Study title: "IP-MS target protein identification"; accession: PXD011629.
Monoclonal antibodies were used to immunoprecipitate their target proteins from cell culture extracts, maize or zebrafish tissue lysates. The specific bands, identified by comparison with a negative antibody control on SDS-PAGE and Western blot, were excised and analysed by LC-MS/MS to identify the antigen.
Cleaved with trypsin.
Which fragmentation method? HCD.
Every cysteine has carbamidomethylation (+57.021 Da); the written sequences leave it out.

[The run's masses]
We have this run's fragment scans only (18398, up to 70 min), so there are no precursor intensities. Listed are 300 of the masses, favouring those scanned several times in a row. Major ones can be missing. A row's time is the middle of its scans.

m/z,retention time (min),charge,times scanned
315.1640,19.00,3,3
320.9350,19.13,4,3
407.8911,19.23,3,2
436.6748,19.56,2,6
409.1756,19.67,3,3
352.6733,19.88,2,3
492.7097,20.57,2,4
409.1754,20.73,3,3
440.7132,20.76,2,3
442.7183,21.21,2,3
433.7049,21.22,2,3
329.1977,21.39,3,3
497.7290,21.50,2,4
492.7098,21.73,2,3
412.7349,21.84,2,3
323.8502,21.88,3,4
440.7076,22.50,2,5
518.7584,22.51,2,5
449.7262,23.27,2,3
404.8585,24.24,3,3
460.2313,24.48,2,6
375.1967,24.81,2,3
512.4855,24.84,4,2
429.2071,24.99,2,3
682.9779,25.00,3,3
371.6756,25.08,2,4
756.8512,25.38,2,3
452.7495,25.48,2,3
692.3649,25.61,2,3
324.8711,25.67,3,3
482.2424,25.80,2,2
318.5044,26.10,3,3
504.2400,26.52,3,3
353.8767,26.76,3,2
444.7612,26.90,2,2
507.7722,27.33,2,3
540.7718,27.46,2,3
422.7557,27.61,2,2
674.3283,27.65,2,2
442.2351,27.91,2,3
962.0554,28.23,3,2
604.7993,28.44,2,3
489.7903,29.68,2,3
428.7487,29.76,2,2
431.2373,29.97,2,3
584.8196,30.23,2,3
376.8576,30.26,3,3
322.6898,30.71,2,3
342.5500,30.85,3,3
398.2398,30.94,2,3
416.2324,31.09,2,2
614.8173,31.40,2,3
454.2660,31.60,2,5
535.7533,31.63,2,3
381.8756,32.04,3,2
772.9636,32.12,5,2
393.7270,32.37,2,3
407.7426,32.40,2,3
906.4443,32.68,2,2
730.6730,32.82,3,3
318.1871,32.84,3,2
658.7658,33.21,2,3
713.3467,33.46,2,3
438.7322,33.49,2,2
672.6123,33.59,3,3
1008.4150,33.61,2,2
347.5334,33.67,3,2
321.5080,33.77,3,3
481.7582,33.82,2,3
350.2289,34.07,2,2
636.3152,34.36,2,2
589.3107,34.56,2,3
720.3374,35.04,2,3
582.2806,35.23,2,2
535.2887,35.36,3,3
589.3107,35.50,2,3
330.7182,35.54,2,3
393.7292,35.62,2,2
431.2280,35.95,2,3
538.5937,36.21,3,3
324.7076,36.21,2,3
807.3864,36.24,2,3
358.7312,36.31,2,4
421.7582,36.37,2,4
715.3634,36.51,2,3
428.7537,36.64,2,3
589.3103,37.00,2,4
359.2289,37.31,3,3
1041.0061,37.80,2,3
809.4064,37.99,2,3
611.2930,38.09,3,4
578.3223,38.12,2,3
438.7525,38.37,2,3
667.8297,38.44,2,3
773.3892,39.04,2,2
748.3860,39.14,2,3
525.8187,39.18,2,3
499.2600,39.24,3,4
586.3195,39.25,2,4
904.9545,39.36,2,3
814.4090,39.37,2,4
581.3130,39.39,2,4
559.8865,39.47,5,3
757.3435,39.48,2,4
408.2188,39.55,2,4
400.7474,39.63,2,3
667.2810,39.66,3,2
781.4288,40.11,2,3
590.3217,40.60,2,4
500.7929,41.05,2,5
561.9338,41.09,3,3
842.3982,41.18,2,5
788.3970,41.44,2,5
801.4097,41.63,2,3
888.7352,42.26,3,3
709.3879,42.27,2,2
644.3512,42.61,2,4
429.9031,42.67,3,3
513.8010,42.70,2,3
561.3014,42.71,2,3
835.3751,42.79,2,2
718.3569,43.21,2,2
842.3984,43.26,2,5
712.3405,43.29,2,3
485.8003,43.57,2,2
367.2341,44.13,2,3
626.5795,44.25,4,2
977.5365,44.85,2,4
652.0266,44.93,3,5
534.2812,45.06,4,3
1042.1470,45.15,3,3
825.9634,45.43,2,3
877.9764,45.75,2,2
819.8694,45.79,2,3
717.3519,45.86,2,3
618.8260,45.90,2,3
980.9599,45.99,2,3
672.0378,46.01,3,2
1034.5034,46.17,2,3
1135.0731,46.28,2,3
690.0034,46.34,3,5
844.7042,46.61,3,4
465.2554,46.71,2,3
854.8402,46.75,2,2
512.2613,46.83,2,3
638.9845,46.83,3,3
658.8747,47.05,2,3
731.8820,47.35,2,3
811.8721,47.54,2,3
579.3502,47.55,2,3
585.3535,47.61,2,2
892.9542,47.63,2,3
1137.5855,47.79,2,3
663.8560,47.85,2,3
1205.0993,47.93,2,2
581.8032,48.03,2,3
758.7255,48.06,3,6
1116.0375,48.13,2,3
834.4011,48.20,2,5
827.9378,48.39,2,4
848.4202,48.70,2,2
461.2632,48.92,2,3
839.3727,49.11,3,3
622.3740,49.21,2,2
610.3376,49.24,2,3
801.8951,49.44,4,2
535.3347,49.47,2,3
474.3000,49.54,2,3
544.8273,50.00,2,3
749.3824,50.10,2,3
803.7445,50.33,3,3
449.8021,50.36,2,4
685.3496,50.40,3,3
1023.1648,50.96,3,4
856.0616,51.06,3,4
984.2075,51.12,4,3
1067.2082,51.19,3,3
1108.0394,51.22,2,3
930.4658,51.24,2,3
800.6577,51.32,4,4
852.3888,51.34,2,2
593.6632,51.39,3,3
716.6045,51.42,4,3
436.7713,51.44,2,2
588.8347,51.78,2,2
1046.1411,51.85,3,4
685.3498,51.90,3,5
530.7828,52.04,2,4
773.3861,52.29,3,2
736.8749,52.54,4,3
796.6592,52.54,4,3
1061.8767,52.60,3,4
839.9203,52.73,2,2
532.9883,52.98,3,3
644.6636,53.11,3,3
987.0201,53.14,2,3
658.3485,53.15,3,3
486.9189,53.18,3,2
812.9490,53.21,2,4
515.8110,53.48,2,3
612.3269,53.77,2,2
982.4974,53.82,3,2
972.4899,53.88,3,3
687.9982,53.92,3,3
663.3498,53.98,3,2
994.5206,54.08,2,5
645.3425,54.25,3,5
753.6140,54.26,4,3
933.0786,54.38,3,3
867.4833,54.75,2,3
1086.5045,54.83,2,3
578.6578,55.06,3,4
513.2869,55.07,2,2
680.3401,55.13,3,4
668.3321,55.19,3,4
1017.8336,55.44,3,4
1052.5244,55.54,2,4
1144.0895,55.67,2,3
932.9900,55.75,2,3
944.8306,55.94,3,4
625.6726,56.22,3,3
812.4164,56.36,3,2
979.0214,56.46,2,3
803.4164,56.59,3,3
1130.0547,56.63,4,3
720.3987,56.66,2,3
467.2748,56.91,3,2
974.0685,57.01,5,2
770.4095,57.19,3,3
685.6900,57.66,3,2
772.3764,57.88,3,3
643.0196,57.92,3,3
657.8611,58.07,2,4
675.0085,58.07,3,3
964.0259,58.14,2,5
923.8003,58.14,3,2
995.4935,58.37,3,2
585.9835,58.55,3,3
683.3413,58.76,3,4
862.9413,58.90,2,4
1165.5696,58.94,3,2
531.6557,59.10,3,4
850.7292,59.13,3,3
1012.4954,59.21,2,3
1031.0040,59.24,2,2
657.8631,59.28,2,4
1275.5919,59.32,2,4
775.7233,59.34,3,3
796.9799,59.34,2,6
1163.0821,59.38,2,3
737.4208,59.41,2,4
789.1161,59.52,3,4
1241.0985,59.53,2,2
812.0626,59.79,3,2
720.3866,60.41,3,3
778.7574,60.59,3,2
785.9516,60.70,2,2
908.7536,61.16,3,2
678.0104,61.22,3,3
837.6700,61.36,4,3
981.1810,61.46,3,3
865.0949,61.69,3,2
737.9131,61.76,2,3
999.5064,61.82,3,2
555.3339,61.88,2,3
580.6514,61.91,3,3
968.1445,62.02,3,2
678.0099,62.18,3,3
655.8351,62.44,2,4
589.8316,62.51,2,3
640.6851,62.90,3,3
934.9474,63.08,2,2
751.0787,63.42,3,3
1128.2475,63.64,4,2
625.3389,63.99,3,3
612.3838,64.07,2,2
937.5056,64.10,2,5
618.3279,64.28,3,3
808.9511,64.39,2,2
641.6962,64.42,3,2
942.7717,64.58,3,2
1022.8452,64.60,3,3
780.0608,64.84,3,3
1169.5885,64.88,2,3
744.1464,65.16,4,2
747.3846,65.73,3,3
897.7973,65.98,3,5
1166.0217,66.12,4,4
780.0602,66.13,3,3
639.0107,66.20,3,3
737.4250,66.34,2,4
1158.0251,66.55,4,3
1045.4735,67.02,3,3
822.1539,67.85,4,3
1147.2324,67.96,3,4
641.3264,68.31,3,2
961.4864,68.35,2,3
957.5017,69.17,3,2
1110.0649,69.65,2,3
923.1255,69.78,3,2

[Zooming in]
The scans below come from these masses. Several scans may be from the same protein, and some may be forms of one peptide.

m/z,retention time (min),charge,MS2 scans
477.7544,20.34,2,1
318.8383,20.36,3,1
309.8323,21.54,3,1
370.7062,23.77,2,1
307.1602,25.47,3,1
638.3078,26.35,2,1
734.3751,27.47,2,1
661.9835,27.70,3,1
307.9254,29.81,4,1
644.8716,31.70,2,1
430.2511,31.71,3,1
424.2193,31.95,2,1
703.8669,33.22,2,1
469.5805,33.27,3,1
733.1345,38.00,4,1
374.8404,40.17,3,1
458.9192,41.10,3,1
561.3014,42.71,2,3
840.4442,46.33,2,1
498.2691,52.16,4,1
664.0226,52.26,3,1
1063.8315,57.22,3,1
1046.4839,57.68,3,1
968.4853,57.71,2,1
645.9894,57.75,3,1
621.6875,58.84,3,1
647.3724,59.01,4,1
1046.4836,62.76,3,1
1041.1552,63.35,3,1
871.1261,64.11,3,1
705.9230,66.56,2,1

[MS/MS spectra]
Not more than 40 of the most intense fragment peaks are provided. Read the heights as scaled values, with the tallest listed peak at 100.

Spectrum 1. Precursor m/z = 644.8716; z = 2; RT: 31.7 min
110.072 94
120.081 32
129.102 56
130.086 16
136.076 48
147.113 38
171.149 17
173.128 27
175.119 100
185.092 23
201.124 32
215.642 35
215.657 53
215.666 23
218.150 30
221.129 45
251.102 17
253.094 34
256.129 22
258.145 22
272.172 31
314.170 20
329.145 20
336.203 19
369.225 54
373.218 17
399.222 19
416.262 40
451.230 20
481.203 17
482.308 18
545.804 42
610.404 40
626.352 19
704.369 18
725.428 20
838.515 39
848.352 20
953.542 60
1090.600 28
Assigned peaks:
* 175.119 = y1
* 272.172 = y2
* 369.225 = y3
* 482.308 = y4
* 610.404 = y5
* 725.428 = y6
* 838.515 = y7
* 953.542 = y8
* 1090.600 = y9
* 545.804 = y9 2+
* 336.203 = b3
* 451.230 = b4
* 171.149 = a2
* 253.094 = int. HD
* 481.203 = int. HDLD
* 110.072 = immonium H
Peptide: VVHDLDKLPPR (almost certain)
Source protein: Mitochondrial inner membrane protein OXA1L (OXA1L, Q15070, Homo sapiens)

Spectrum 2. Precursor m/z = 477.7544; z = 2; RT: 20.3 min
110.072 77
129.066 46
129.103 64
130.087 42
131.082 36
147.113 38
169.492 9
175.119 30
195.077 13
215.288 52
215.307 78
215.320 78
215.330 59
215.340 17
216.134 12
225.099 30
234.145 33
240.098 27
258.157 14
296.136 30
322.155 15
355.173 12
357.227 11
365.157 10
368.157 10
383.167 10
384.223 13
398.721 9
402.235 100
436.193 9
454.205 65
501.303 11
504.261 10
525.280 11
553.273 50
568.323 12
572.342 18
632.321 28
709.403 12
Assigned peaks:
* 147.113 = y1
* 234.145 = y2
* 402.235 = y4
* 501.303 = y5
* 572.342 = y6
* 709.403 = y7
* 398.721 = y8 2+
* 383.167 = b4
* 454.205 = b5
* 553.273 = b6
* 129.103 = y1-H2O
* 130.087 = y1-NH3
* 216.134 = y2-H2O
* 384.223 = y4-H2O
* 365.157 = b4-H2O
* 436.193 = b5-H2O
* 632.321 = b7-H2O
* 131.082 = a2
* 355.173 = a4
* 525.280 = a6
* 225.099 = int. SH
* 296.136 = int. ASH
* 110.072 = immonium H
Peptide: SASHAVPASK (almost certain)
Source protein: Optic atrophy 3 protein (OPA3, Q9H6K4, Homo sapiens)

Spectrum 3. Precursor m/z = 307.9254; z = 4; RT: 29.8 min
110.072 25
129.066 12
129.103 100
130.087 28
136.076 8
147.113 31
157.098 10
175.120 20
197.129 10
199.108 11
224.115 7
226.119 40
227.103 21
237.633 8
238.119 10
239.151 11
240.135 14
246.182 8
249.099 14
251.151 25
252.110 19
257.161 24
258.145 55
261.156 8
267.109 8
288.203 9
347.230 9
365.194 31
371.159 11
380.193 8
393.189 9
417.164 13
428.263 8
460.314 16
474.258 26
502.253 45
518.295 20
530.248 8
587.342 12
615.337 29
Assigned peaks:
* 147.113 = y1
* 251.151 = b2
* 365.194 = b3
* 502.253 = b4
* 615.337 = b5
* 129.103 = y1-H2O
* 130.087 = y1-NH3
* 257.161 = y2-H2O
* 258.145 = y2-NH3
* 474.258 = a4
* 587.342 = a5
* 110.072 = immonium H
Peptide: IHNHLPEIQK (almost certain)
Source protein: Mitochondrial inner membrane protein OXA1L (OXA1L, Q15070, Homo sapiens)

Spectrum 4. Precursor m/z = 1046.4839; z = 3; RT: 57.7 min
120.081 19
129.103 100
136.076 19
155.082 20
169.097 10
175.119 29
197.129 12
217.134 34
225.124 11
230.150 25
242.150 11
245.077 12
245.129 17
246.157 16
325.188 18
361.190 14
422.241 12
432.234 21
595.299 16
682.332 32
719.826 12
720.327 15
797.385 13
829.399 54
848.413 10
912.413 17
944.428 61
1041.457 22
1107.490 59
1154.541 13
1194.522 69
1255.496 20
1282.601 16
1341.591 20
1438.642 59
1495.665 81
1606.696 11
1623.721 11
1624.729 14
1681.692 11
Assigned peaks:
* 175.119 = y1
* 246.157 = y2
* 432.234 = y3
* 595.299 = y4
* 682.332 = y5
* 829.399 = y6
* 944.428 = y7
* 1107.490 = y8
* 1194.522 = y9
* 1341.591 = y10
* 1438.642 = y11
* 719.826 = y11 2+
* 1495.665 = y12
* 1623.721 = y13
* 361.190 = b3
* 1606.696 = y13-NH3
* 155.082 = int. GP
* 197.129 = int. PV
* 217.134 = int. PF-CO
* 230.150 = int. TK
* 242.150 = int. LQ
* 245.077 = int. DE
* 245.129 = int. PF
* 325.188 = int. PVQ
* 422.241 = int. PPVQ
* 120.081 = immonium F
* 136.076 = immonium Y
* 720.327 = y11 2+ iso1
* 1624.729 = y13 iso1
Peptide: MTKPPVQEM[Oxidation]VDELQGPFSYDFSYWAR (highly likely); M[Oxidation]TKPPVQEMVDELQGPFSYDFSYWAR (less likely)
Same sequence; the site is what is uncertain.
Source protein: BOS complex subunit NOMO2 (NOMO2, Q5JPE7, Homo sapiens) (or a close relative)

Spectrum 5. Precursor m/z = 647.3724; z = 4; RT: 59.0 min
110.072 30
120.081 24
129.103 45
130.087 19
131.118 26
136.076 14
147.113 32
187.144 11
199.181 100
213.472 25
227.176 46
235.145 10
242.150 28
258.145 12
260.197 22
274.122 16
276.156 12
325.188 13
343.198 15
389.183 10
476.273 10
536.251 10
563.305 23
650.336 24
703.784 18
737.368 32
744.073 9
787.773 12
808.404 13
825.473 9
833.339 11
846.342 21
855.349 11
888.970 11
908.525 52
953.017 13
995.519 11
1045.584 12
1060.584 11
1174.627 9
Assigned peaks:
* 147.113 = y1
* 260.197 = y2
* 187.144 = y3 2+
* 908.525 = y7
* 1045.584 = y8
* 1174.627 = y9
* 888.970 = y14 2+
* 953.017 = y15 2+
* 227.176 = b2
* 129.103 = y1-H2O
* 130.087 = y1-NH3
* 199.181 = a2
* 242.150 = int. LQ
* 325.188 = int. LQT-H2O
* 343.198 = int. LQT
* 389.183 = int. PYQ
* 536.251 = int. PYQF
* 110.072 = immonium H
* 120.081 = immonium F
* 136.076 = immonium Y
Peptide: ILLQTIKFDLQVEHPYQFLLK (highly likely)
Source protein: Cyclin-K (CCNK, O75909, Homo sapiens)

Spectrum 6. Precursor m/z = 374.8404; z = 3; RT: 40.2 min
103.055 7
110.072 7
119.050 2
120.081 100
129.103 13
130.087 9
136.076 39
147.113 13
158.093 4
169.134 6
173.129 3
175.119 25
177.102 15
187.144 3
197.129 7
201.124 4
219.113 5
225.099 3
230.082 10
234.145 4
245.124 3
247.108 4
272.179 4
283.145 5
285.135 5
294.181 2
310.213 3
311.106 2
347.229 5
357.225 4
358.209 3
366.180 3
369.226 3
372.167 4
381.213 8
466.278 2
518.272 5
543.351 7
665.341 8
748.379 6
Assigned peaks:
* 147.113 = y1
* 294.181 = y2
* 381.213 = y3
* 518.272 = y4
* 665.341 = y5
* 129.103 = y1-H2O
* 130.087 = y1-NH3
* 748.379 = y6-CH4SO
* 283.145 = a2
* 225.099 = int. HS
* 285.135 = int. FH
* 311.106 = int. YM[Oxidation]
* 372.167 = int. FHS
* 110.072 = immonium H
* 120.081 = immonium F
* 136.076 = immonium Y
Peptide: FYM[Oxidation]FHSFK (almost certain)
Source protein: Cyclin-K (CCNK, O75909, Homo sapiens)

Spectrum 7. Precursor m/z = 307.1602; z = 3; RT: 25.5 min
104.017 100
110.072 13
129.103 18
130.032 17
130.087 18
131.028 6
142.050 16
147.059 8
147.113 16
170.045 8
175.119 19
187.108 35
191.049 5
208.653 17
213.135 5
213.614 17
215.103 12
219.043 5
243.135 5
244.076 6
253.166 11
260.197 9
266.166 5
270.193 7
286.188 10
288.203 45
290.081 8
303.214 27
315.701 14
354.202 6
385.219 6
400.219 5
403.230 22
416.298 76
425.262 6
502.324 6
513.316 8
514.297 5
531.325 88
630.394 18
Assigned peaks:
* 147.113 = y1
* 303.214 = y2
* 416.298 = y3
* 208.653 = y3 2+
* 531.325 = y4
* 266.166 = y4 2+
* 129.103 = y1-H2O
* 130.087 = y1-NH3
* 286.188 = y2-NH3
* 513.316 = y4-H2O
* 514.297 = y4-NH3
* 385.219 = int. DIR
Peptide: CDIDIRK (more likely than not)

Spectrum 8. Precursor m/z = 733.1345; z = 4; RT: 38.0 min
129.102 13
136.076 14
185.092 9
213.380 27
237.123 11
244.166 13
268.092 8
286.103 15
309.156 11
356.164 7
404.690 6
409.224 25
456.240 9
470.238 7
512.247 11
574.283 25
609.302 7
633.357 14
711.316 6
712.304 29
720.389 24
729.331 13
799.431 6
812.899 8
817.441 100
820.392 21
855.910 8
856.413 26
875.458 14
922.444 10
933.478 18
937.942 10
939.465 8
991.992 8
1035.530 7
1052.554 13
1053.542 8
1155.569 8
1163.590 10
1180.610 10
Assigned peaks:
* 244.166 = y2
* 633.357 = y6
* 720.389 = y7
* 817.441 = y8
* 409.224 = y8 2+
* 875.458 = y17 2+
* 729.331 = b6
* 939.465 = b8
* 470.238 = b8 2+
* 1052.554 = b9
* 1180.610 = b10
* 129.102 = y1-H2O
* 799.431 = y8-H2O
* 711.316 = b6-H2O
* 712.304 = b6-NH3
* 356.164 = b6-H2O 2+
* 404.690 = b7-H2O 2+
* 922.444 = b8-NH3
* 1035.530 = b9-NH3
* 1163.590 = b10-NH3
* 991.992 = b18-NH3 2+
* 185.092 = int. PS
* 309.156 = int. NPP
* 512.247 = int. PGKDN
* 574.283 = int. PSSSSK
* 609.302 = int. PGKDNP
Peptide: QTFTHNPLLQPGKDNPPNIPSSSSKPK (highly likely)
Source protein: Mitochondrial inner membrane protein OXA1L (OXA1L, Q15070, Homo sapiens)

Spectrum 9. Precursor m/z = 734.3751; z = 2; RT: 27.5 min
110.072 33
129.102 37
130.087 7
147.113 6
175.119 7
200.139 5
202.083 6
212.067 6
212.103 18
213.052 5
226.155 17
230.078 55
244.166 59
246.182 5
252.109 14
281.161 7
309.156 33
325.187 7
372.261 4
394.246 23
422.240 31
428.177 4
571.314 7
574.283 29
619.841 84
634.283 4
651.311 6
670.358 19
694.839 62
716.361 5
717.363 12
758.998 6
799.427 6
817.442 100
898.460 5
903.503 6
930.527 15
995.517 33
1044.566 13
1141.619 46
Assigned peaks:
* 147.113 = y1
* 244.166 = y2
* 372.261 = y3
* 817.442 = y8
* 930.527 = y9
* 1044.566 = y10
* 1141.619 = y11
* 571.314 = y11 2+
* 619.841 = y12 2+
* 230.078 = b2
* 651.311 = b6
* 129.102 = y1-H2O
* 130.087 = y1-NH3
* 226.155 = y2-H2O
* 799.427 = y8-H2O
* 212.067 = b2-H2O
* 213.052 = b2-NH3
* 634.283 = b6-NH3
* 202.083 = a2
* 212.103 = int. NP
* 309.156 = int. NPP
* 325.187 = int. PNI
* 422.240 = int. PPNI
* 574.283 = int. PSSSSK
Peptide: DNPPNIPSSSSKPK (almost certain)
Source protein: Mitochondrial inner membrane protein OXA1L (OXA1L, Q15070, Homo sapiens)

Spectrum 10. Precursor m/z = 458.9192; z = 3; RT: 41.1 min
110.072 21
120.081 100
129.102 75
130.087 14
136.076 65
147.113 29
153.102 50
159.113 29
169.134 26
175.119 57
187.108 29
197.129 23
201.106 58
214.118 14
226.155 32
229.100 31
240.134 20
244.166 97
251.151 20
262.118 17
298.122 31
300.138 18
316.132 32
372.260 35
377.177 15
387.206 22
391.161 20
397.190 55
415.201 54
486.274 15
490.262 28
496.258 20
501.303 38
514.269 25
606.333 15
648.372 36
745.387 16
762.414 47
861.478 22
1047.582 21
Assigned peaks:
* 147.113 = y1
* 244.166 = y2
* 372.260 = y3
* 501.303 = y4
* 648.372 = y5
* 762.414 = y6
* 861.478 = y7
* 1047.582 = y9
* 197.129 = b2
* 415.201 = b4
* 514.269 = b5
* 129.102 = y1-H2O
* 130.087 = y1-NH3
* 226.155 = y2-H2O
* 745.387 = y6-NH3
* 397.190 = b4-H2O
* 496.258 = b5-H2O
* 169.134 = a2
* 387.206 = a4
* 486.274 = a5
* 159.113 = int. SV-CO
* 187.108 = int. SV
* 201.106 = int. PM-CO
* 214.118 = int. VN
* 229.100 = int. PM
* 262.118 = int. NF
* 298.122 = int. PMS-H2O
* 316.132 = int. PMS
* 391.161 = int. NFE
* 120.081 = immonium F
Peptide: VPMSVVNFEKPK (almost certain)
Source protein: Large ribosomal subunit protein bL9m (MRPL9, Q9BYD2, Homo sapiens)

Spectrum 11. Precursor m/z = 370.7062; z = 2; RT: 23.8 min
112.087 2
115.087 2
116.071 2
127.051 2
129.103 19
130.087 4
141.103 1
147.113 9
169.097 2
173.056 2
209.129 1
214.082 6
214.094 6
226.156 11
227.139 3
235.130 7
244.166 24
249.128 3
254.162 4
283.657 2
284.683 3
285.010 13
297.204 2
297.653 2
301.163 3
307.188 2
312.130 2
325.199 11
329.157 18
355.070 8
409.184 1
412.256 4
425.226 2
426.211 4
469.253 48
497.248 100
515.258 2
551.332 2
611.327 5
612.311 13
Assigned peaks:
* 147.113 = y1
* 244.166 = y2
* 412.256 = y4
* 284.683 = y5 2+
* 173.056 = b2
* 329.157 = b3
* 426.211 = b4
* 497.248 = b5
* 249.128 = b5 2+
* 297.653 = b6 2+
* 129.103 = y1-H2O
* 130.087 = y1-NH3
* 226.156 = y2-H2O
* 227.139 = y2-NH3
* 551.332 = y5-NH3
* 312.130 = b3-NH3
* 409.184 = b4-NH3
* 301.163 = a3
* 469.253 = a5
* 141.103 = int. PA-CO
* 169.097 = int. PA
* 254.162 = int. RP
* 325.199 = int. RPA
* 112.087 = immonium R-NH3
Peptide: GDRPAPK (about even); GDPRAPK (less likely)
These differ by one swap of neighbours.

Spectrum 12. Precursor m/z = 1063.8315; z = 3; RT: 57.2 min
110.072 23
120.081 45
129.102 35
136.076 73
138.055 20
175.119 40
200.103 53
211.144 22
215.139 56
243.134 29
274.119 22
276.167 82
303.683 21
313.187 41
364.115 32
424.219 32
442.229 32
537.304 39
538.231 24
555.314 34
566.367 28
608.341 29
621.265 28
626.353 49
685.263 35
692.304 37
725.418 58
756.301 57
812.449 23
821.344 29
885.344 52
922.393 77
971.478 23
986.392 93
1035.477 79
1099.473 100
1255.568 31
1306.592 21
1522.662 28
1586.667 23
Assigned peaks:
* 175.119 = y1
* 276.167 = y2
* 538.231 = y4
* 685.263 = y5
* 756.301 = y6
* 885.344 = y7
* 986.392 = y8
* 1099.473 = y9
* 1255.568 = y11
* 1586.667 = y14
* 243.134 = b2
* 442.229 = b4
* 555.314 = b5
* 626.353 = b6
* 725.418 = b7
* 812.449 = b8
* 621.265 = y5-CH4SO
* 692.304 = y6-CH4SO
* 821.344 = y7-CH4SO
* 922.393 = y8-CH4SO
* 1035.477 = y9-CH4SO
* 1306.592 = y12-CH4SO
* 1522.662 = y14-CH4SO
* 424.219 = b4-H2O
* 537.304 = b5-H2O
* 608.341 = b6-H2O
* 215.139 = a2
* 200.103 = int. AQ
* 274.119 = int. SW
* 313.187 = int. IAQ
* 364.115 = int. M[Oxidation]DT
* 136.076 = immonium Y
Peptide: EIAQLAVSWQATAYASEDGVLTEAM[Oxidation]M[Oxidation]DTR (almost certain)
Source protein: ATPase family AAA domain-containing protein 3A (ATAD3A, Q9NVI7, Homo sapiens)

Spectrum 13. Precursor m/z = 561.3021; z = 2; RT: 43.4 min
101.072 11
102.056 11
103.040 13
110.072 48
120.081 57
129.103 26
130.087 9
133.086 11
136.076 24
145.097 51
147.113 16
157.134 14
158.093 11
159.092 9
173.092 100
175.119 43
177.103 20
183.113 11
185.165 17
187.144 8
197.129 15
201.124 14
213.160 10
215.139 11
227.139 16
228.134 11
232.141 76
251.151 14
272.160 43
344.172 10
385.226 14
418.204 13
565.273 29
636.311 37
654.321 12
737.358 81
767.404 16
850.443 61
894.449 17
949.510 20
Assigned peaks: nothing assigned
Peptide: unidentified

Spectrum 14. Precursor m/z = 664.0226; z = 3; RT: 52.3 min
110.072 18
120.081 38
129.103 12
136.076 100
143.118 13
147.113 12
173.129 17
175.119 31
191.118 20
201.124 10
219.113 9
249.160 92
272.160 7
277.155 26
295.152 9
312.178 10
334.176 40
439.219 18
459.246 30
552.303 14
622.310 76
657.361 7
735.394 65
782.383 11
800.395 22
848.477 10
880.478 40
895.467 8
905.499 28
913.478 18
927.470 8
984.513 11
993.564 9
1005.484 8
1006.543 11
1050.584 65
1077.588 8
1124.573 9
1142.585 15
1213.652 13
Assigned peaks:
* 175.119 = y1
* 312.178 = y2
* 459.246 = y3
* 622.310 = y4
* 735.394 = y5
* 848.477 = y6
* 905.499 = y7
* 1006.543 = y8
* 1077.588 = y9
* 800.395 = b7
* 913.478 = b8
* 984.513 = b9
* 1142.585 = b11
* 295.152 = y2-NH3
* 782.383 = b7-H2O
* 895.467 = b8-H2O
* 1124.573 = b11-H2O
* 143.118 = a2
* 249.160 = int. IY-CO
* 272.160 = int. TGI
* 277.155 = int. IY
* 110.072 = immonium H
* 120.081 = immonium F
* 136.076 = immonium Y
Peptide: LGLHYDTLATGIIYFHR (almost certain)
Source protein: Cyclin-K (CCNK, O75909, Homo sapiens)

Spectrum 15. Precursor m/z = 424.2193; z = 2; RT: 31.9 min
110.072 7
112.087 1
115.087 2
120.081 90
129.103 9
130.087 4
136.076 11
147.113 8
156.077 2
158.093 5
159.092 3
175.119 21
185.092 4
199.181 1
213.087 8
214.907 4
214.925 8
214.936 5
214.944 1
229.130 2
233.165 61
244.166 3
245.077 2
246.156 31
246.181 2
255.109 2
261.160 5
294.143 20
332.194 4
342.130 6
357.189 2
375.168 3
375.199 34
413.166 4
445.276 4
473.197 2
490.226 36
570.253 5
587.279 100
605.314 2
Assigned peaks:
* 175.119 = y1
* 246.156 = y2
* 375.199 = y3
* 490.226 = y4
* 587.279 = y5
* 294.143 = y5 2+
* 261.160 = b2
* 158.093 = y1-NH3
* 229.130 = y2-NH3
* 357.189 = y3-H2O
* 473.197 = y4-NH3
* 570.253 = y5-NH3
* 233.165 = a2
* 185.092 = int. PD-CO
* 213.087 = int. PD
* 245.077 = int. DE
* 342.130 = int. PDE
* 413.166 = int. PDEA
* 112.087 = immonium R-NH3
* 120.081 = immonium F
Peptide: FLPDEAR (highly likely)

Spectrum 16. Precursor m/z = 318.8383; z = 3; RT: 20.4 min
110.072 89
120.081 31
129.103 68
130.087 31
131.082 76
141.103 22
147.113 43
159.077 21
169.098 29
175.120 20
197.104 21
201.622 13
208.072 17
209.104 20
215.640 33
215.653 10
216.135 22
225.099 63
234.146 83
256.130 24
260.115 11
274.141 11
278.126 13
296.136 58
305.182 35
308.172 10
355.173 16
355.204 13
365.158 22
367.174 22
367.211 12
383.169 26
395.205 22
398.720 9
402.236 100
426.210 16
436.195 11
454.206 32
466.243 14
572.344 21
Same neutral mass as scan 2, at another charge and at about the same time. The peaks in common include scan 2's b4, b5, y1, y2, y4, y6 and y8 2+.
Assigned peaks:
* 147.113 = y1
* 234.146 = y2
* 305.182 = y3
* 402.236 = y4
* 201.622 = y4 2+
* 572.344 = y6
* 355.204 = y7 2+
* 398.720 = y8 2+
* 159.077 = b2
* 383.169 = b4
* 454.206 = b5
* 129.103 = y1-H2O
* 130.087 = y1-NH3
* 216.135 = y2-H2O
* 365.158 = b4-H2O
* 436.195 = b5-H2O
* 131.082 = a2
* 355.173 = a4
* 426.210 = a5
* 141.103 = int. PA-CO
* 169.098 = int. PA
* 197.104 = int. SH-CO
* 209.104 = int. HA
* 225.099 = int. SH
* 256.130 = int. PAS
* 278.126 = int. ASH-H2O
* 296.136 = int. ASH
* 308.172 = int. HAV
* 367.174 = int. ASHA
* 395.205 = int. SHAV
* 110.072 = immonium H
Peptide: SASHAVPASK (almost certain)
Source protein: Optic atrophy 3 protein (OPA3, Q9H6K4, Homo sapiens)

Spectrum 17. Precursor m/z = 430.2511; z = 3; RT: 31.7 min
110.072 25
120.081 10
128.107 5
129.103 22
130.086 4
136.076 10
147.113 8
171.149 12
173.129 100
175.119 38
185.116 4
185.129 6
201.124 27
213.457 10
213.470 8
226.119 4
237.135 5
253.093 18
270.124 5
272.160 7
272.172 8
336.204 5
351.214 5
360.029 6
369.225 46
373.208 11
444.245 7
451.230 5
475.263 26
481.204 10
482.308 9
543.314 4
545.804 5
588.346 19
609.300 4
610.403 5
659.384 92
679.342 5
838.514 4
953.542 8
Same neutral mass as scan 1, in a different charge state and at about the same time. Recurring here: scan 1's y1, y2, y3, y4, y5, y7, y8 and y9 2+.
Assigned peaks:
* 175.119 = y1
* 272.172 = y2
* 369.225 = y3
* 185.116 = y3 2+
* 482.308 = y4
* 610.403 = y5
* 838.514 = y7
* 953.542 = y8
* 545.804 = y9 2+
* 336.204 = b3
* 451.230 = b4
* 226.119 = b4 2+
* 679.342 = b6
* 351.214 = y3-H2O
* 171.149 = a2
* 481.204 = int. HDLD
* 110.072 = immonium H
Peptide: VVHDLDKLPPR (almost certain)
Source protein: Mitochondrial inner membrane protein OXA1L (OXA1L, Q15070, Homo sapiens)

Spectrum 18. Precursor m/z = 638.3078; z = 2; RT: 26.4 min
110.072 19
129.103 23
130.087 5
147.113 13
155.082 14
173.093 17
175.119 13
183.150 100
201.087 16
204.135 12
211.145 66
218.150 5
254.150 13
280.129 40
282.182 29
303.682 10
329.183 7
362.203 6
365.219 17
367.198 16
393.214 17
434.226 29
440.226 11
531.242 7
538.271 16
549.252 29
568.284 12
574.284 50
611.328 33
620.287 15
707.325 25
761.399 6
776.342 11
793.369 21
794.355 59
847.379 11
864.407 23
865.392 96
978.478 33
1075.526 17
Assigned peaks:
* 147.113 = y1
* 434.226 = y4
* 549.252 = y5
* 620.287 = y6
* 707.325 = y7
* 794.355 = y8
* 865.392 = y9
* 978.478 = y10
* 1075.526 = y11
* 538.271 = y11 2+
* 201.087 = b2
* 129.103 = y1-H2O
* 130.087 = y1-NH3
* 531.242 = y5-H2O
* 776.342 = y8-H2O
* 847.379 = y9-H2O
* 280.129 = b3-H2O
* 393.214 = b4-H2O
* 173.093 = a2
* 183.150 = int. PL-CO
* 211.145 = int. PL
* 282.182 = int. APL
Peptide: EAPLASSAN[Deamidated]GTEK (almost certain)
Source protein: Solute carrier family 25 member 33 (SLC25A33, Q9BSK2, Homo sapiens)

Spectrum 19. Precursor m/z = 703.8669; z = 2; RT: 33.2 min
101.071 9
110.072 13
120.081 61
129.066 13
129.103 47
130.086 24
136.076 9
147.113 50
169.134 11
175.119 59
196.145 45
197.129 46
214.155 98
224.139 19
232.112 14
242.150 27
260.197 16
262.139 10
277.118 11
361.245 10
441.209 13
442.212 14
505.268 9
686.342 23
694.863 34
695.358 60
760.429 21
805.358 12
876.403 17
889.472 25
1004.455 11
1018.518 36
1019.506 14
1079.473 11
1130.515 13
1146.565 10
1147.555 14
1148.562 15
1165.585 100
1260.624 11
Assigned peaks:
* 147.113 = y1
* 260.197 = y2
* 361.245 = y3
* 760.429 = y6
* 889.472 = y7
* 1018.518 = y8
* 1165.585 = y9
* 242.150 = b2
* 1260.624 = b10
* 129.103 = y1-H2O
* 130.086 = y1-NH3
* 1148.562 = y9-NH3
* 224.139 = b2-H2O
* 1130.515 = b9-NH3
* 101.071 = a1
* 214.155 = a2
* 694.863 = precursor-H2O 2+
* 695.358 = precursor-NH3 2+
* 277.118 = int. FE
* 120.081 = immonium F
Peptide: QIFEENRETLK (almost certain)
Source protein: Transmembrane protein 208 (TMEM208, Q9BTX3, Homo sapiens)

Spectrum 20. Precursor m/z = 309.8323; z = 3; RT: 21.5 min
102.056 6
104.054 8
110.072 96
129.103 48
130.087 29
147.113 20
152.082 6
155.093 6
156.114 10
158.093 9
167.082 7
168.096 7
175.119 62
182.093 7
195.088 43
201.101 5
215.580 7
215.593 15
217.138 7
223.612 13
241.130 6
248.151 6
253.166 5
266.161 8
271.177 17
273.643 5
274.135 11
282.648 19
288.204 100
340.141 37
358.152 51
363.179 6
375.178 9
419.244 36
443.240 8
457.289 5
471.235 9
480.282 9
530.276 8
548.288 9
Assigned peaks:
* 175.119 = y1
* 288.204 = y2
* 419.244 = y3
* 548.288 = y4
* 266.161 = b2
* 158.093 = y1-NH3
* 271.177 = y2-NH3
* 530.276 = y4-H2O
* 248.151 = b2-H2O
* 363.179 = b3-NH3
* 182.093 = b3-NH3 2+
* 102.056 = immonium E
* 104.054 = immonium M
* 110.072 = immonium H
Peptide: HKNEMLR (almost certain)
Source protein: ATPase family AAA domain-containing protein 3A (ATAD3A, Q9NVI7, Homo sapiens) (or a close relative)

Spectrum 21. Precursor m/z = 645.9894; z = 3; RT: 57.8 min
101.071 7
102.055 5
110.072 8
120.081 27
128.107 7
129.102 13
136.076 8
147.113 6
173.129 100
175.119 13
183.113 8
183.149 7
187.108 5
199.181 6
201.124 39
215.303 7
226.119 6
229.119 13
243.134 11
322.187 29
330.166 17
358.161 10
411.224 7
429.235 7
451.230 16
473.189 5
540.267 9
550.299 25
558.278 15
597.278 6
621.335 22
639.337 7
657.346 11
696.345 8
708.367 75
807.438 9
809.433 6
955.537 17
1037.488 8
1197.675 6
Assigned peaks:
* 175.119 = y1
* 322.187 = y2
* 451.230 = y3
* 226.119 = y3 2+
* 550.299 = y4
* 621.335 = y5
* 708.367 = y6
* 807.438 = y7
* 1037.488 = y9
* 201.124 = b2
* 330.166 = b3
* 429.235 = b4
* 558.278 = b5
* 657.346 = b6
* 183.113 = b2-H2O
* 411.224 = b4-H2O
* 540.267 = b5-H2O
* 639.337 = b6-H2O
* 173.129 = a2
* 187.108 = int. VS
* 229.119 = int. EV
* 243.134 = int. LE
* 358.161 = int. EVE
* 473.189 = int. LEDD
* 102.055 = immonium E
* 120.081 = immonium F
Peptide: SLEVEVLEDDVSAVEFR (almost certain)
Source protein: BOS complex subunit NOMO2 (NOMO2, Q5JPE7, Homo sapiens) (or a close relative)

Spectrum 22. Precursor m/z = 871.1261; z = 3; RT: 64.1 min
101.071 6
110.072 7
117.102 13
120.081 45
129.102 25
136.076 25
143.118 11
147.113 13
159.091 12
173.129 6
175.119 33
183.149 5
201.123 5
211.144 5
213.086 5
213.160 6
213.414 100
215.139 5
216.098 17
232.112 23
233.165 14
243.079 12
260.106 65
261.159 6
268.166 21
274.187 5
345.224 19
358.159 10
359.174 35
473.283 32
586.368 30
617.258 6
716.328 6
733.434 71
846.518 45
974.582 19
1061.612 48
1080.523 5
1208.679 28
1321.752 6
Assigned peaks:
* 175.119 = y1
* 274.187 = y2
* 345.224 = y3
* 473.283 = y4
* 586.368 = y5
* 733.434 = y6
* 846.518 = y7
* 974.582 = y8
* 1061.612 = y9
* 1208.679 = y10
* 1321.752 = y11
* 260.106 = b2
* 359.174 = b3
* 716.328 = b6
* 232.112 = a2
* 213.160 = int. VI
* 216.098 = int. SQ
* 233.165 = int. LF-CO
* 261.159 = int. LF
* 358.159 = int. IDE
* 101.071 = immonium Q
* 120.081 = immonium F
Peptide: VCVIDEIGKM[Oxidation]ELFSQLFIQAVR (almost certain)
Source protein: Cancer-related nucleoside-triphosphatase (NTPCR, Q9BSD7, Homo sapiens)

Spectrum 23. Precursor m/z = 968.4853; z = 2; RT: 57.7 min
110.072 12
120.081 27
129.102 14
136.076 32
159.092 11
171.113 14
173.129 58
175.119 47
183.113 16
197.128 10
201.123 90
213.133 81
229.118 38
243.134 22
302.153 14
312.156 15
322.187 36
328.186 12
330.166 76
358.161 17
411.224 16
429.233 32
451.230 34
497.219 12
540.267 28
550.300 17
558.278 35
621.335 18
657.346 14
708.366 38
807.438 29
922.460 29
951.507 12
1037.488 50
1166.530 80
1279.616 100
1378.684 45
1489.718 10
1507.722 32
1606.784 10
The same neutral mass as scan 21, in a different charge state and at about the same time. Shared peaks include that scan's y1, y2, y3, y4, y5, y6, y7 and y9.
Assigned peaks:
* 175.119 = y1
* 322.187 = y2
* 451.230 = y3
* 550.300 = y4
* 621.335 = y5
* 708.366 = y6
* 807.438 = y7
* 922.460 = y8
* 1037.488 = y9
* 1166.530 = y10
* 1279.616 = y11
* 1378.684 = y12
* 1507.722 = y13
* 1606.784 = y14
* 201.123 = b2
* 330.166 = b3
* 429.233 = b4
* 558.278 = b5
* 657.346 = b6
* 1489.718 = y13-H2O
* 183.113 = b2-H2O
* 312.156 = b3-H2O
* 411.224 = b4-H2O
* 540.267 = b5-H2O
* 173.129 = a2
* 171.113 = int. AV
* 229.118 = int. EV
* 243.134 = int. LE
* 328.186 = int. VEV
* 358.161 = int. EVE
* 120.081 = immonium F
Peptide: SLEVEVLEDDVSAVEFR (almost certain)
Source protein: BOS complex subunit NOMO2 (NOMO2, Q5JPE7, Homo sapiens) (or a close relative)

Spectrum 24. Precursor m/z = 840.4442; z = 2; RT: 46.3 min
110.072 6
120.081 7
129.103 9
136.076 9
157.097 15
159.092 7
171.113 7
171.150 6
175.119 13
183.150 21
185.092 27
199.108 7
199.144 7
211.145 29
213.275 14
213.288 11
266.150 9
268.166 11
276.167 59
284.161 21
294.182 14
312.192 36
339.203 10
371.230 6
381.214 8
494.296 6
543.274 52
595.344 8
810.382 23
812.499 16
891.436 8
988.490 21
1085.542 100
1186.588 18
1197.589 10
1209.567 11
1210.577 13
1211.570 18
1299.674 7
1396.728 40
Assigned peaks:
* 175.119 = y1
* 276.167 = y2
* 891.436 = y8
* 988.490 = y9
* 1085.542 = y10
* 543.274 = y10 2+
* 1186.588 = y11
* 1299.674 = y12
* 1396.728 = y13
* 185.092 = b2
* 284.161 = b3
* 381.214 = b4
* 494.296 = b5
* 595.344 = b6
* 266.150 = b3-H2O
* 157.097 = a2
* 171.113 = int. VA
* 183.150 = int. PL-CO
* 199.108 = int. TP
* 211.145 = int. PL
* 294.182 = int. PVP
* 312.192 = int. PLT
Peptide: SPVPLTPPGCVALDTR (almost certain)
Source protein: Mpv17-like protein 2 (MPV17L2, Q567V2, Homo sapiens)

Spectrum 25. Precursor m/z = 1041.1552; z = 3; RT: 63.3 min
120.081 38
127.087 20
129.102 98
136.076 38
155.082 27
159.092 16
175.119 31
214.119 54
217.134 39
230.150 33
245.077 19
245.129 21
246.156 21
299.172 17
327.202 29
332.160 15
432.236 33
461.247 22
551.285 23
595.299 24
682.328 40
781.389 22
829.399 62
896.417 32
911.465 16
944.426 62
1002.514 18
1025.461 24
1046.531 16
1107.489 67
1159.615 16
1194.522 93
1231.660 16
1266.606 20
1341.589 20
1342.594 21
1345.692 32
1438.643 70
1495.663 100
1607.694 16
Compared with scan 4, this peptide measures about 15.99 Da lighter. Shared peaks include scan 4's y5, y6, y7, y8, y9, y10, y11 and y12.
Assigned peaks:
* 175.119 = y1
* 246.156 = y2
* 432.236 = y3
* 595.299 = y4
* 682.328 = y5
* 829.399 = y6
* 944.426 = y7
* 1107.489 = y8
* 1194.522 = y9
* 1341.589 = y10
* 1438.643 = y11
* 1495.663 = y12
* 911.465 = b8
* 127.087 = int. GP-CO
* 155.082 = int. GP
* 217.134 = int. PF-CO
* 230.150 = int. TK
* 245.077 = int. DE
* 245.129 = int. PF
* 299.172 = int. LQG
* 327.202 = int. TKP
* 332.160 = int. PFS
* 551.285 = int. PPVQE
* 120.081 = immonium F
* 136.076 = immonium Y
* 159.092 = immonium W
* 1342.594 = y10 iso1
Peptide: MTKPPVQEMVDELQGPFSYDFSYWAR (almost certain)
Source protein: BOS complex subunit NOMO2 (NOMO2, Q5JPE7, Homo sapiens) (or a close relative)

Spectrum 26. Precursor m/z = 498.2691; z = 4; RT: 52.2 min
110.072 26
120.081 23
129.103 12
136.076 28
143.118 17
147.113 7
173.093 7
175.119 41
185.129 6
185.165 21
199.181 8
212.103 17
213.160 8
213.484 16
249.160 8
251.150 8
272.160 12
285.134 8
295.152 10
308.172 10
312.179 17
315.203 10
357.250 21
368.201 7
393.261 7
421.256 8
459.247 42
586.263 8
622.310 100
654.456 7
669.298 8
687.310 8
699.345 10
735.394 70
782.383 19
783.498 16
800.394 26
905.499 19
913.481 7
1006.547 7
The same neutral mass as scan 14, at another charge and at about the same time. Recurring here: that scan's b8, y1, y2, y3, y4, y5, y7 and y8.
Assigned peaks:
* 175.119 = y1
* 312.179 = y2
* 459.247 = y3
* 622.310 = y4
* 735.394 = y5
* 368.201 = y5 2+
* 905.499 = y7
* 1006.547 = y8
* 421.256 = b4
* 699.345 = b6
* 800.394 = b7
* 913.481 = b8
* 295.152 = y2-NH3
* 782.383 = b7-H2O
* 143.118 = a2
* 393.261 = a4
* 173.093 = int. AT
* 185.129 = int. LA
* 251.150 = int. LH
* 272.160 = int. TGI
* 285.134 = int. FH
* 308.172 = int. GLH
* 110.072 = immonium H
* 120.081 = immonium F
* 136.076 = immonium Y
Peptide: LGLHYDTLATGIIYFHR (almost certain)
Source protein: Cyclin-K (CCNK, O75909, Homo sapiens)

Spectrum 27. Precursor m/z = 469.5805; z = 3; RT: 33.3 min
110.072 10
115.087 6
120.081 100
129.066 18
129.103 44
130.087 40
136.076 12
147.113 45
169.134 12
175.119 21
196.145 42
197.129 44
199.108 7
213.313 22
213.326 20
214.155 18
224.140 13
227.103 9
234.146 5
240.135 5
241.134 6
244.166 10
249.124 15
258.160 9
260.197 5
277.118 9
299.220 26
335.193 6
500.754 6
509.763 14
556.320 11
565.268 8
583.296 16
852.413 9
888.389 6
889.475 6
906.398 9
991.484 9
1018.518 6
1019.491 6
The same neutral mass as scan 19, at another charge and at about the same time. The peaks in common include scan 19's y1, y2, y7 and y8.
Assigned peaks:
* 147.113 = y1
* 260.197 = y2
* 889.475 = y7
* 1018.518 = y8
* 509.763 = y8 2+
* 583.296 = y9 2+
* 129.103 = y1-H2O
* 130.087 = y1-NH3
* 500.754 = y8-H2O 2+
* 224.140 = b2-H2O
* 565.268 = b9-H2O 2+
* 214.155 = a2
* 249.124 = int. FE-CO
* 277.118 = int. FE
* 120.081 = immonium F
Peptide: QIFEENRETLK (almost certain)
Source protein: Transmembrane protein 208 (TMEM208, Q9BTX3, Homo sapiens)

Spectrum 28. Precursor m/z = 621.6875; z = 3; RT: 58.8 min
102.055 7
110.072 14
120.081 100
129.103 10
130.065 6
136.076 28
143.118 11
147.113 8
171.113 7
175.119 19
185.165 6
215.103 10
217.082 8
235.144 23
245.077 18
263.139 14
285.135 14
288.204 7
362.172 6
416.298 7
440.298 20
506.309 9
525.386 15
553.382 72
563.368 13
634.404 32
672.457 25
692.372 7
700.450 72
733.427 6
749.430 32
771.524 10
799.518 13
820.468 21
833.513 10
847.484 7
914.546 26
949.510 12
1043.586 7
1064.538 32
Assigned peaks:
* 147.113 = y1
* 416.298 = y3
* 563.368 = y4
* 634.404 = y5
* 749.430 = y6
* 820.468 = y7
* 949.510 = y8
* 1064.538 = y9
* 440.298 = b4
* 553.382 = b5
* 700.450 = b6
* 799.518 = b7
* 914.546 = b8
* 1043.586 = b9
* 129.103 = y1-H2O
* 525.386 = a5
* 672.457 = a6
* 771.524 = a7
* 143.118 = int. GL-CO
* 171.113 = int. GL
* 215.103 = int. VD
* 217.082 = int. DE-CO
* 245.077 = int. DE
* 362.172 = int. FVD
* 102.055 = immonium E
* 120.081 = immonium F
Peptide: RGLLLFVDEADAFLRK (almost certain)
Source protein: ATPase family AAA domain-containing protein 3A (ATAD3A, Q9NVI7, Homo sapiens) (or a close relative)

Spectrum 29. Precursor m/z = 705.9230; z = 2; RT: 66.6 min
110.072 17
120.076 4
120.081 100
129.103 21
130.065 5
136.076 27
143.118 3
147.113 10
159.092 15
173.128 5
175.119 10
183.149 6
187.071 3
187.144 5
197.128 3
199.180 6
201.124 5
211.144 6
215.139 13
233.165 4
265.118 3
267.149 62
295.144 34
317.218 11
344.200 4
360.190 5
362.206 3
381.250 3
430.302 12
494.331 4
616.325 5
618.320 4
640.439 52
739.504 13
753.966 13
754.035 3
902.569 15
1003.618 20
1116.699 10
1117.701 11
Assigned peaks:
* 147.113 = y1
* 317.218 = y3
* 430.302 = y4
* 640.439 = y6
* 739.504 = y7
* 902.569 = y8
* 1003.618 = y9
* 1116.699 = y10
* 295.144 = b2
* 129.103 = y1-H2O
* 267.149 = a2
* 183.149 = int. PL-CO
* 187.144 = int. LT-CO
* 197.128 = int. VP
* 211.144 = int. PL
* 215.139 = int. LT
* 265.118 = int. TY
* 360.190 = int. YVP
* 362.206 = int. FLT
* 381.250 = int. PLLG
* 494.331 = int. PLLGL
* 120.081 = immonium F
* 136.076 = immonium Y
* 1117.701 = y10 iso1
Peptide: FFLTYVPLLGLK (almost certain)
Source protein: Acyl-CoA (8-3)-desaturase (FADS1, O60427, Homo sapiens)

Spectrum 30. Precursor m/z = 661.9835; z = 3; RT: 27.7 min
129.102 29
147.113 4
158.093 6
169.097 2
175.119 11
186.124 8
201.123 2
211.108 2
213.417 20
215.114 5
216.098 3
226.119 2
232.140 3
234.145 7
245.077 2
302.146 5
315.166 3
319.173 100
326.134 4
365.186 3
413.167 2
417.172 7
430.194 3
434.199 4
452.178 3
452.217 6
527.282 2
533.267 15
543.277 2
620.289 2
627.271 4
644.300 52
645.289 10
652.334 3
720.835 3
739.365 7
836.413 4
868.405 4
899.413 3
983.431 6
Assigned peaks: nothing assigned
Peptide: not identified

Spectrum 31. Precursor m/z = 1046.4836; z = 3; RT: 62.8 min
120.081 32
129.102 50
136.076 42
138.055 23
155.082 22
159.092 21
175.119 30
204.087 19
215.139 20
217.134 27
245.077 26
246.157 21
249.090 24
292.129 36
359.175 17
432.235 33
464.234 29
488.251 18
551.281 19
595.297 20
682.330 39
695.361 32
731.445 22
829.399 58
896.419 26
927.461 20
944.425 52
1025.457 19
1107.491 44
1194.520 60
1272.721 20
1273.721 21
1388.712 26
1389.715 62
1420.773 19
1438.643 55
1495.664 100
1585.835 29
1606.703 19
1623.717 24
Same precursor as scan 4, but 5 min later. A modification may sit on another residue here, which would move the fragments between the two sites. The peaks in common include scan 4's y5, y6, y7, y8, y9, y11, y12 and y13.
Assigned peaks:
* 175.119 = y1
* 246.157 = y2
* 432.235 = y3
* 595.297 = y4
* 682.330 = y5
* 829.399 = y6
* 944.425 = y7
* 1107.491 = y8
* 1194.520 = y9
* 1438.643 = y11
* 1495.664 = y12
* 1623.717 = y13
* 249.090 = b2
* 927.461 = b8
* 464.234 = b8 2+
* 1606.703 = y13-NH3
* 359.175 = b3-H2O
* 155.082 = int. GP
* 245.077 = int. DE
* 551.281 = int. PPVQE
* 120.081 = immonium F
* 136.076 = immonium Y
* 159.092 = immonium W
Peptide: M[Oxidation]TKPPVQEMVDELQGPFSYDFSYWAR (almost certain)
Source protein: BOS complex subunit NOMO2 (NOMO2, Q5JPE7, Homo sapiens) (or a close relative)

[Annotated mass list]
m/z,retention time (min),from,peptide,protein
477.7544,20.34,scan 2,SASHAVPASK,OPA3
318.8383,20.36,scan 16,SASHAVPASK,OPA3
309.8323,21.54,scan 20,HKNEMLR,ATAD3A (or a close relative)
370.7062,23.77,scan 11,GDRPAPK (uncertain),-
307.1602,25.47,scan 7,CDIDIRK (uncertain),-
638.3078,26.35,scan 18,EAPLASSAN[Deamidated]GTEK,SLC25A33
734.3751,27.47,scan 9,DNPPNIPSSSSKPK,OXA1L
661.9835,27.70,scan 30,unassigned,-
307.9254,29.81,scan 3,IHNHLPEIQK,OXA1L
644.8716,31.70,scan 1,VVHDLDKLPPR,OXA1L
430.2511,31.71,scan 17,VVHDLDKLPPR,OXA1L
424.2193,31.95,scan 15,FLPDEAR,-
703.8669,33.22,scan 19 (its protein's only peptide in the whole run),QIFEENRETLK,TMEM208 (rests on one peptide)
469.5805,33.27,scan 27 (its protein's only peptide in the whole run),QIFEENRETLK,TMEM208 (rests on one peptide)
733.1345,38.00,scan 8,QTFTHNPLLQPGKDNPPNIPSSSSKPK,OXA1L
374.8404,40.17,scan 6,FYM[Oxidation]FHSFK,CCNK
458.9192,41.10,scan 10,VPMSVVNFEKPK,MRPL9
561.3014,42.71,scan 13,unassigned,-
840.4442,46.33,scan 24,SPVPLTPPGCVALDTR,MPV17L2
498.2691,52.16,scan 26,LGLHYDTLATGIIYFHR,CCNK
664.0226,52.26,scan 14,LGLHYDTLATGIIYFHR,CCNK
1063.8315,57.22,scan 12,EIAQLAVSWQATAYASEDGVLTEAM[Oxidation]M[Oxidation]DTR,ATAD3A
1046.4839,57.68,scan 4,MTKPPVQEM[Oxidation]VDELQGPFSYDFSYWAR (site uncertain),NOMO2 (or a close relative)
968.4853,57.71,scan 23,SLEVEVLEDDVSAVEFR,NOMO2 (or a close relative)
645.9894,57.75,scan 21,SLEVEVLEDDVSAVEFR,NOMO2 (or a close relative)
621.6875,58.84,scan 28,RGLLLFVDEADAFLRK,ATAD3A (or a close relative)
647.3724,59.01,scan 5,ILLQTIKFDLQVEHPYQFLLK,CCNK
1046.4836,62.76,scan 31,M[Oxidation]TKPPVQEMVDELQGPFSYDFSYWAR,NOMO2 (or a close relative)
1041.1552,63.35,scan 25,MTKPPVQEMVDELQGPFSYDFSYWAR,NOMO2 (or a close relative)
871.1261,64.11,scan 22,VCVIDEIGKM[Oxidation]ELFSQLFIQAVR,NTPCR
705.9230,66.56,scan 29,FFLTYVPLLGLK,FADS1

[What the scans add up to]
- Scans 1, 3, 8, 9 and 17: 4 peptides of Mitochondrial inner membrane protein OXA1L (OXA1L, Q15070, Homo sapiens). These scans cover residues 169-178, 348-358 and 399-425 of its 435 residues.
- Scans 4, 21, 23, 25 and 31: 2 peptides of BOS complex subunit NOMO2 (NOMO2, Q5JPE7, Homo sapiens). These scans cover residues 570-586 and 733-758 of its 1267 residues. Each could also come from a close relative.
- Scans 5, 6, 14 and 26: 3 peptides of Cyclin-K (CCNK, O75909, Homo sapiens). These scans cover residues 64-88 and 146-166 of its 580 residues.
- Scans 12, 20 and 28: 3 peptides of ATPase family AAA domain-containing protein 3A (ATAD3A, Q9NVI7, Homo sapiens). These scans cover residues 182-188, 404-419 and 529-557 of its 586 residues. 2 of the peptides could also come from a close relative.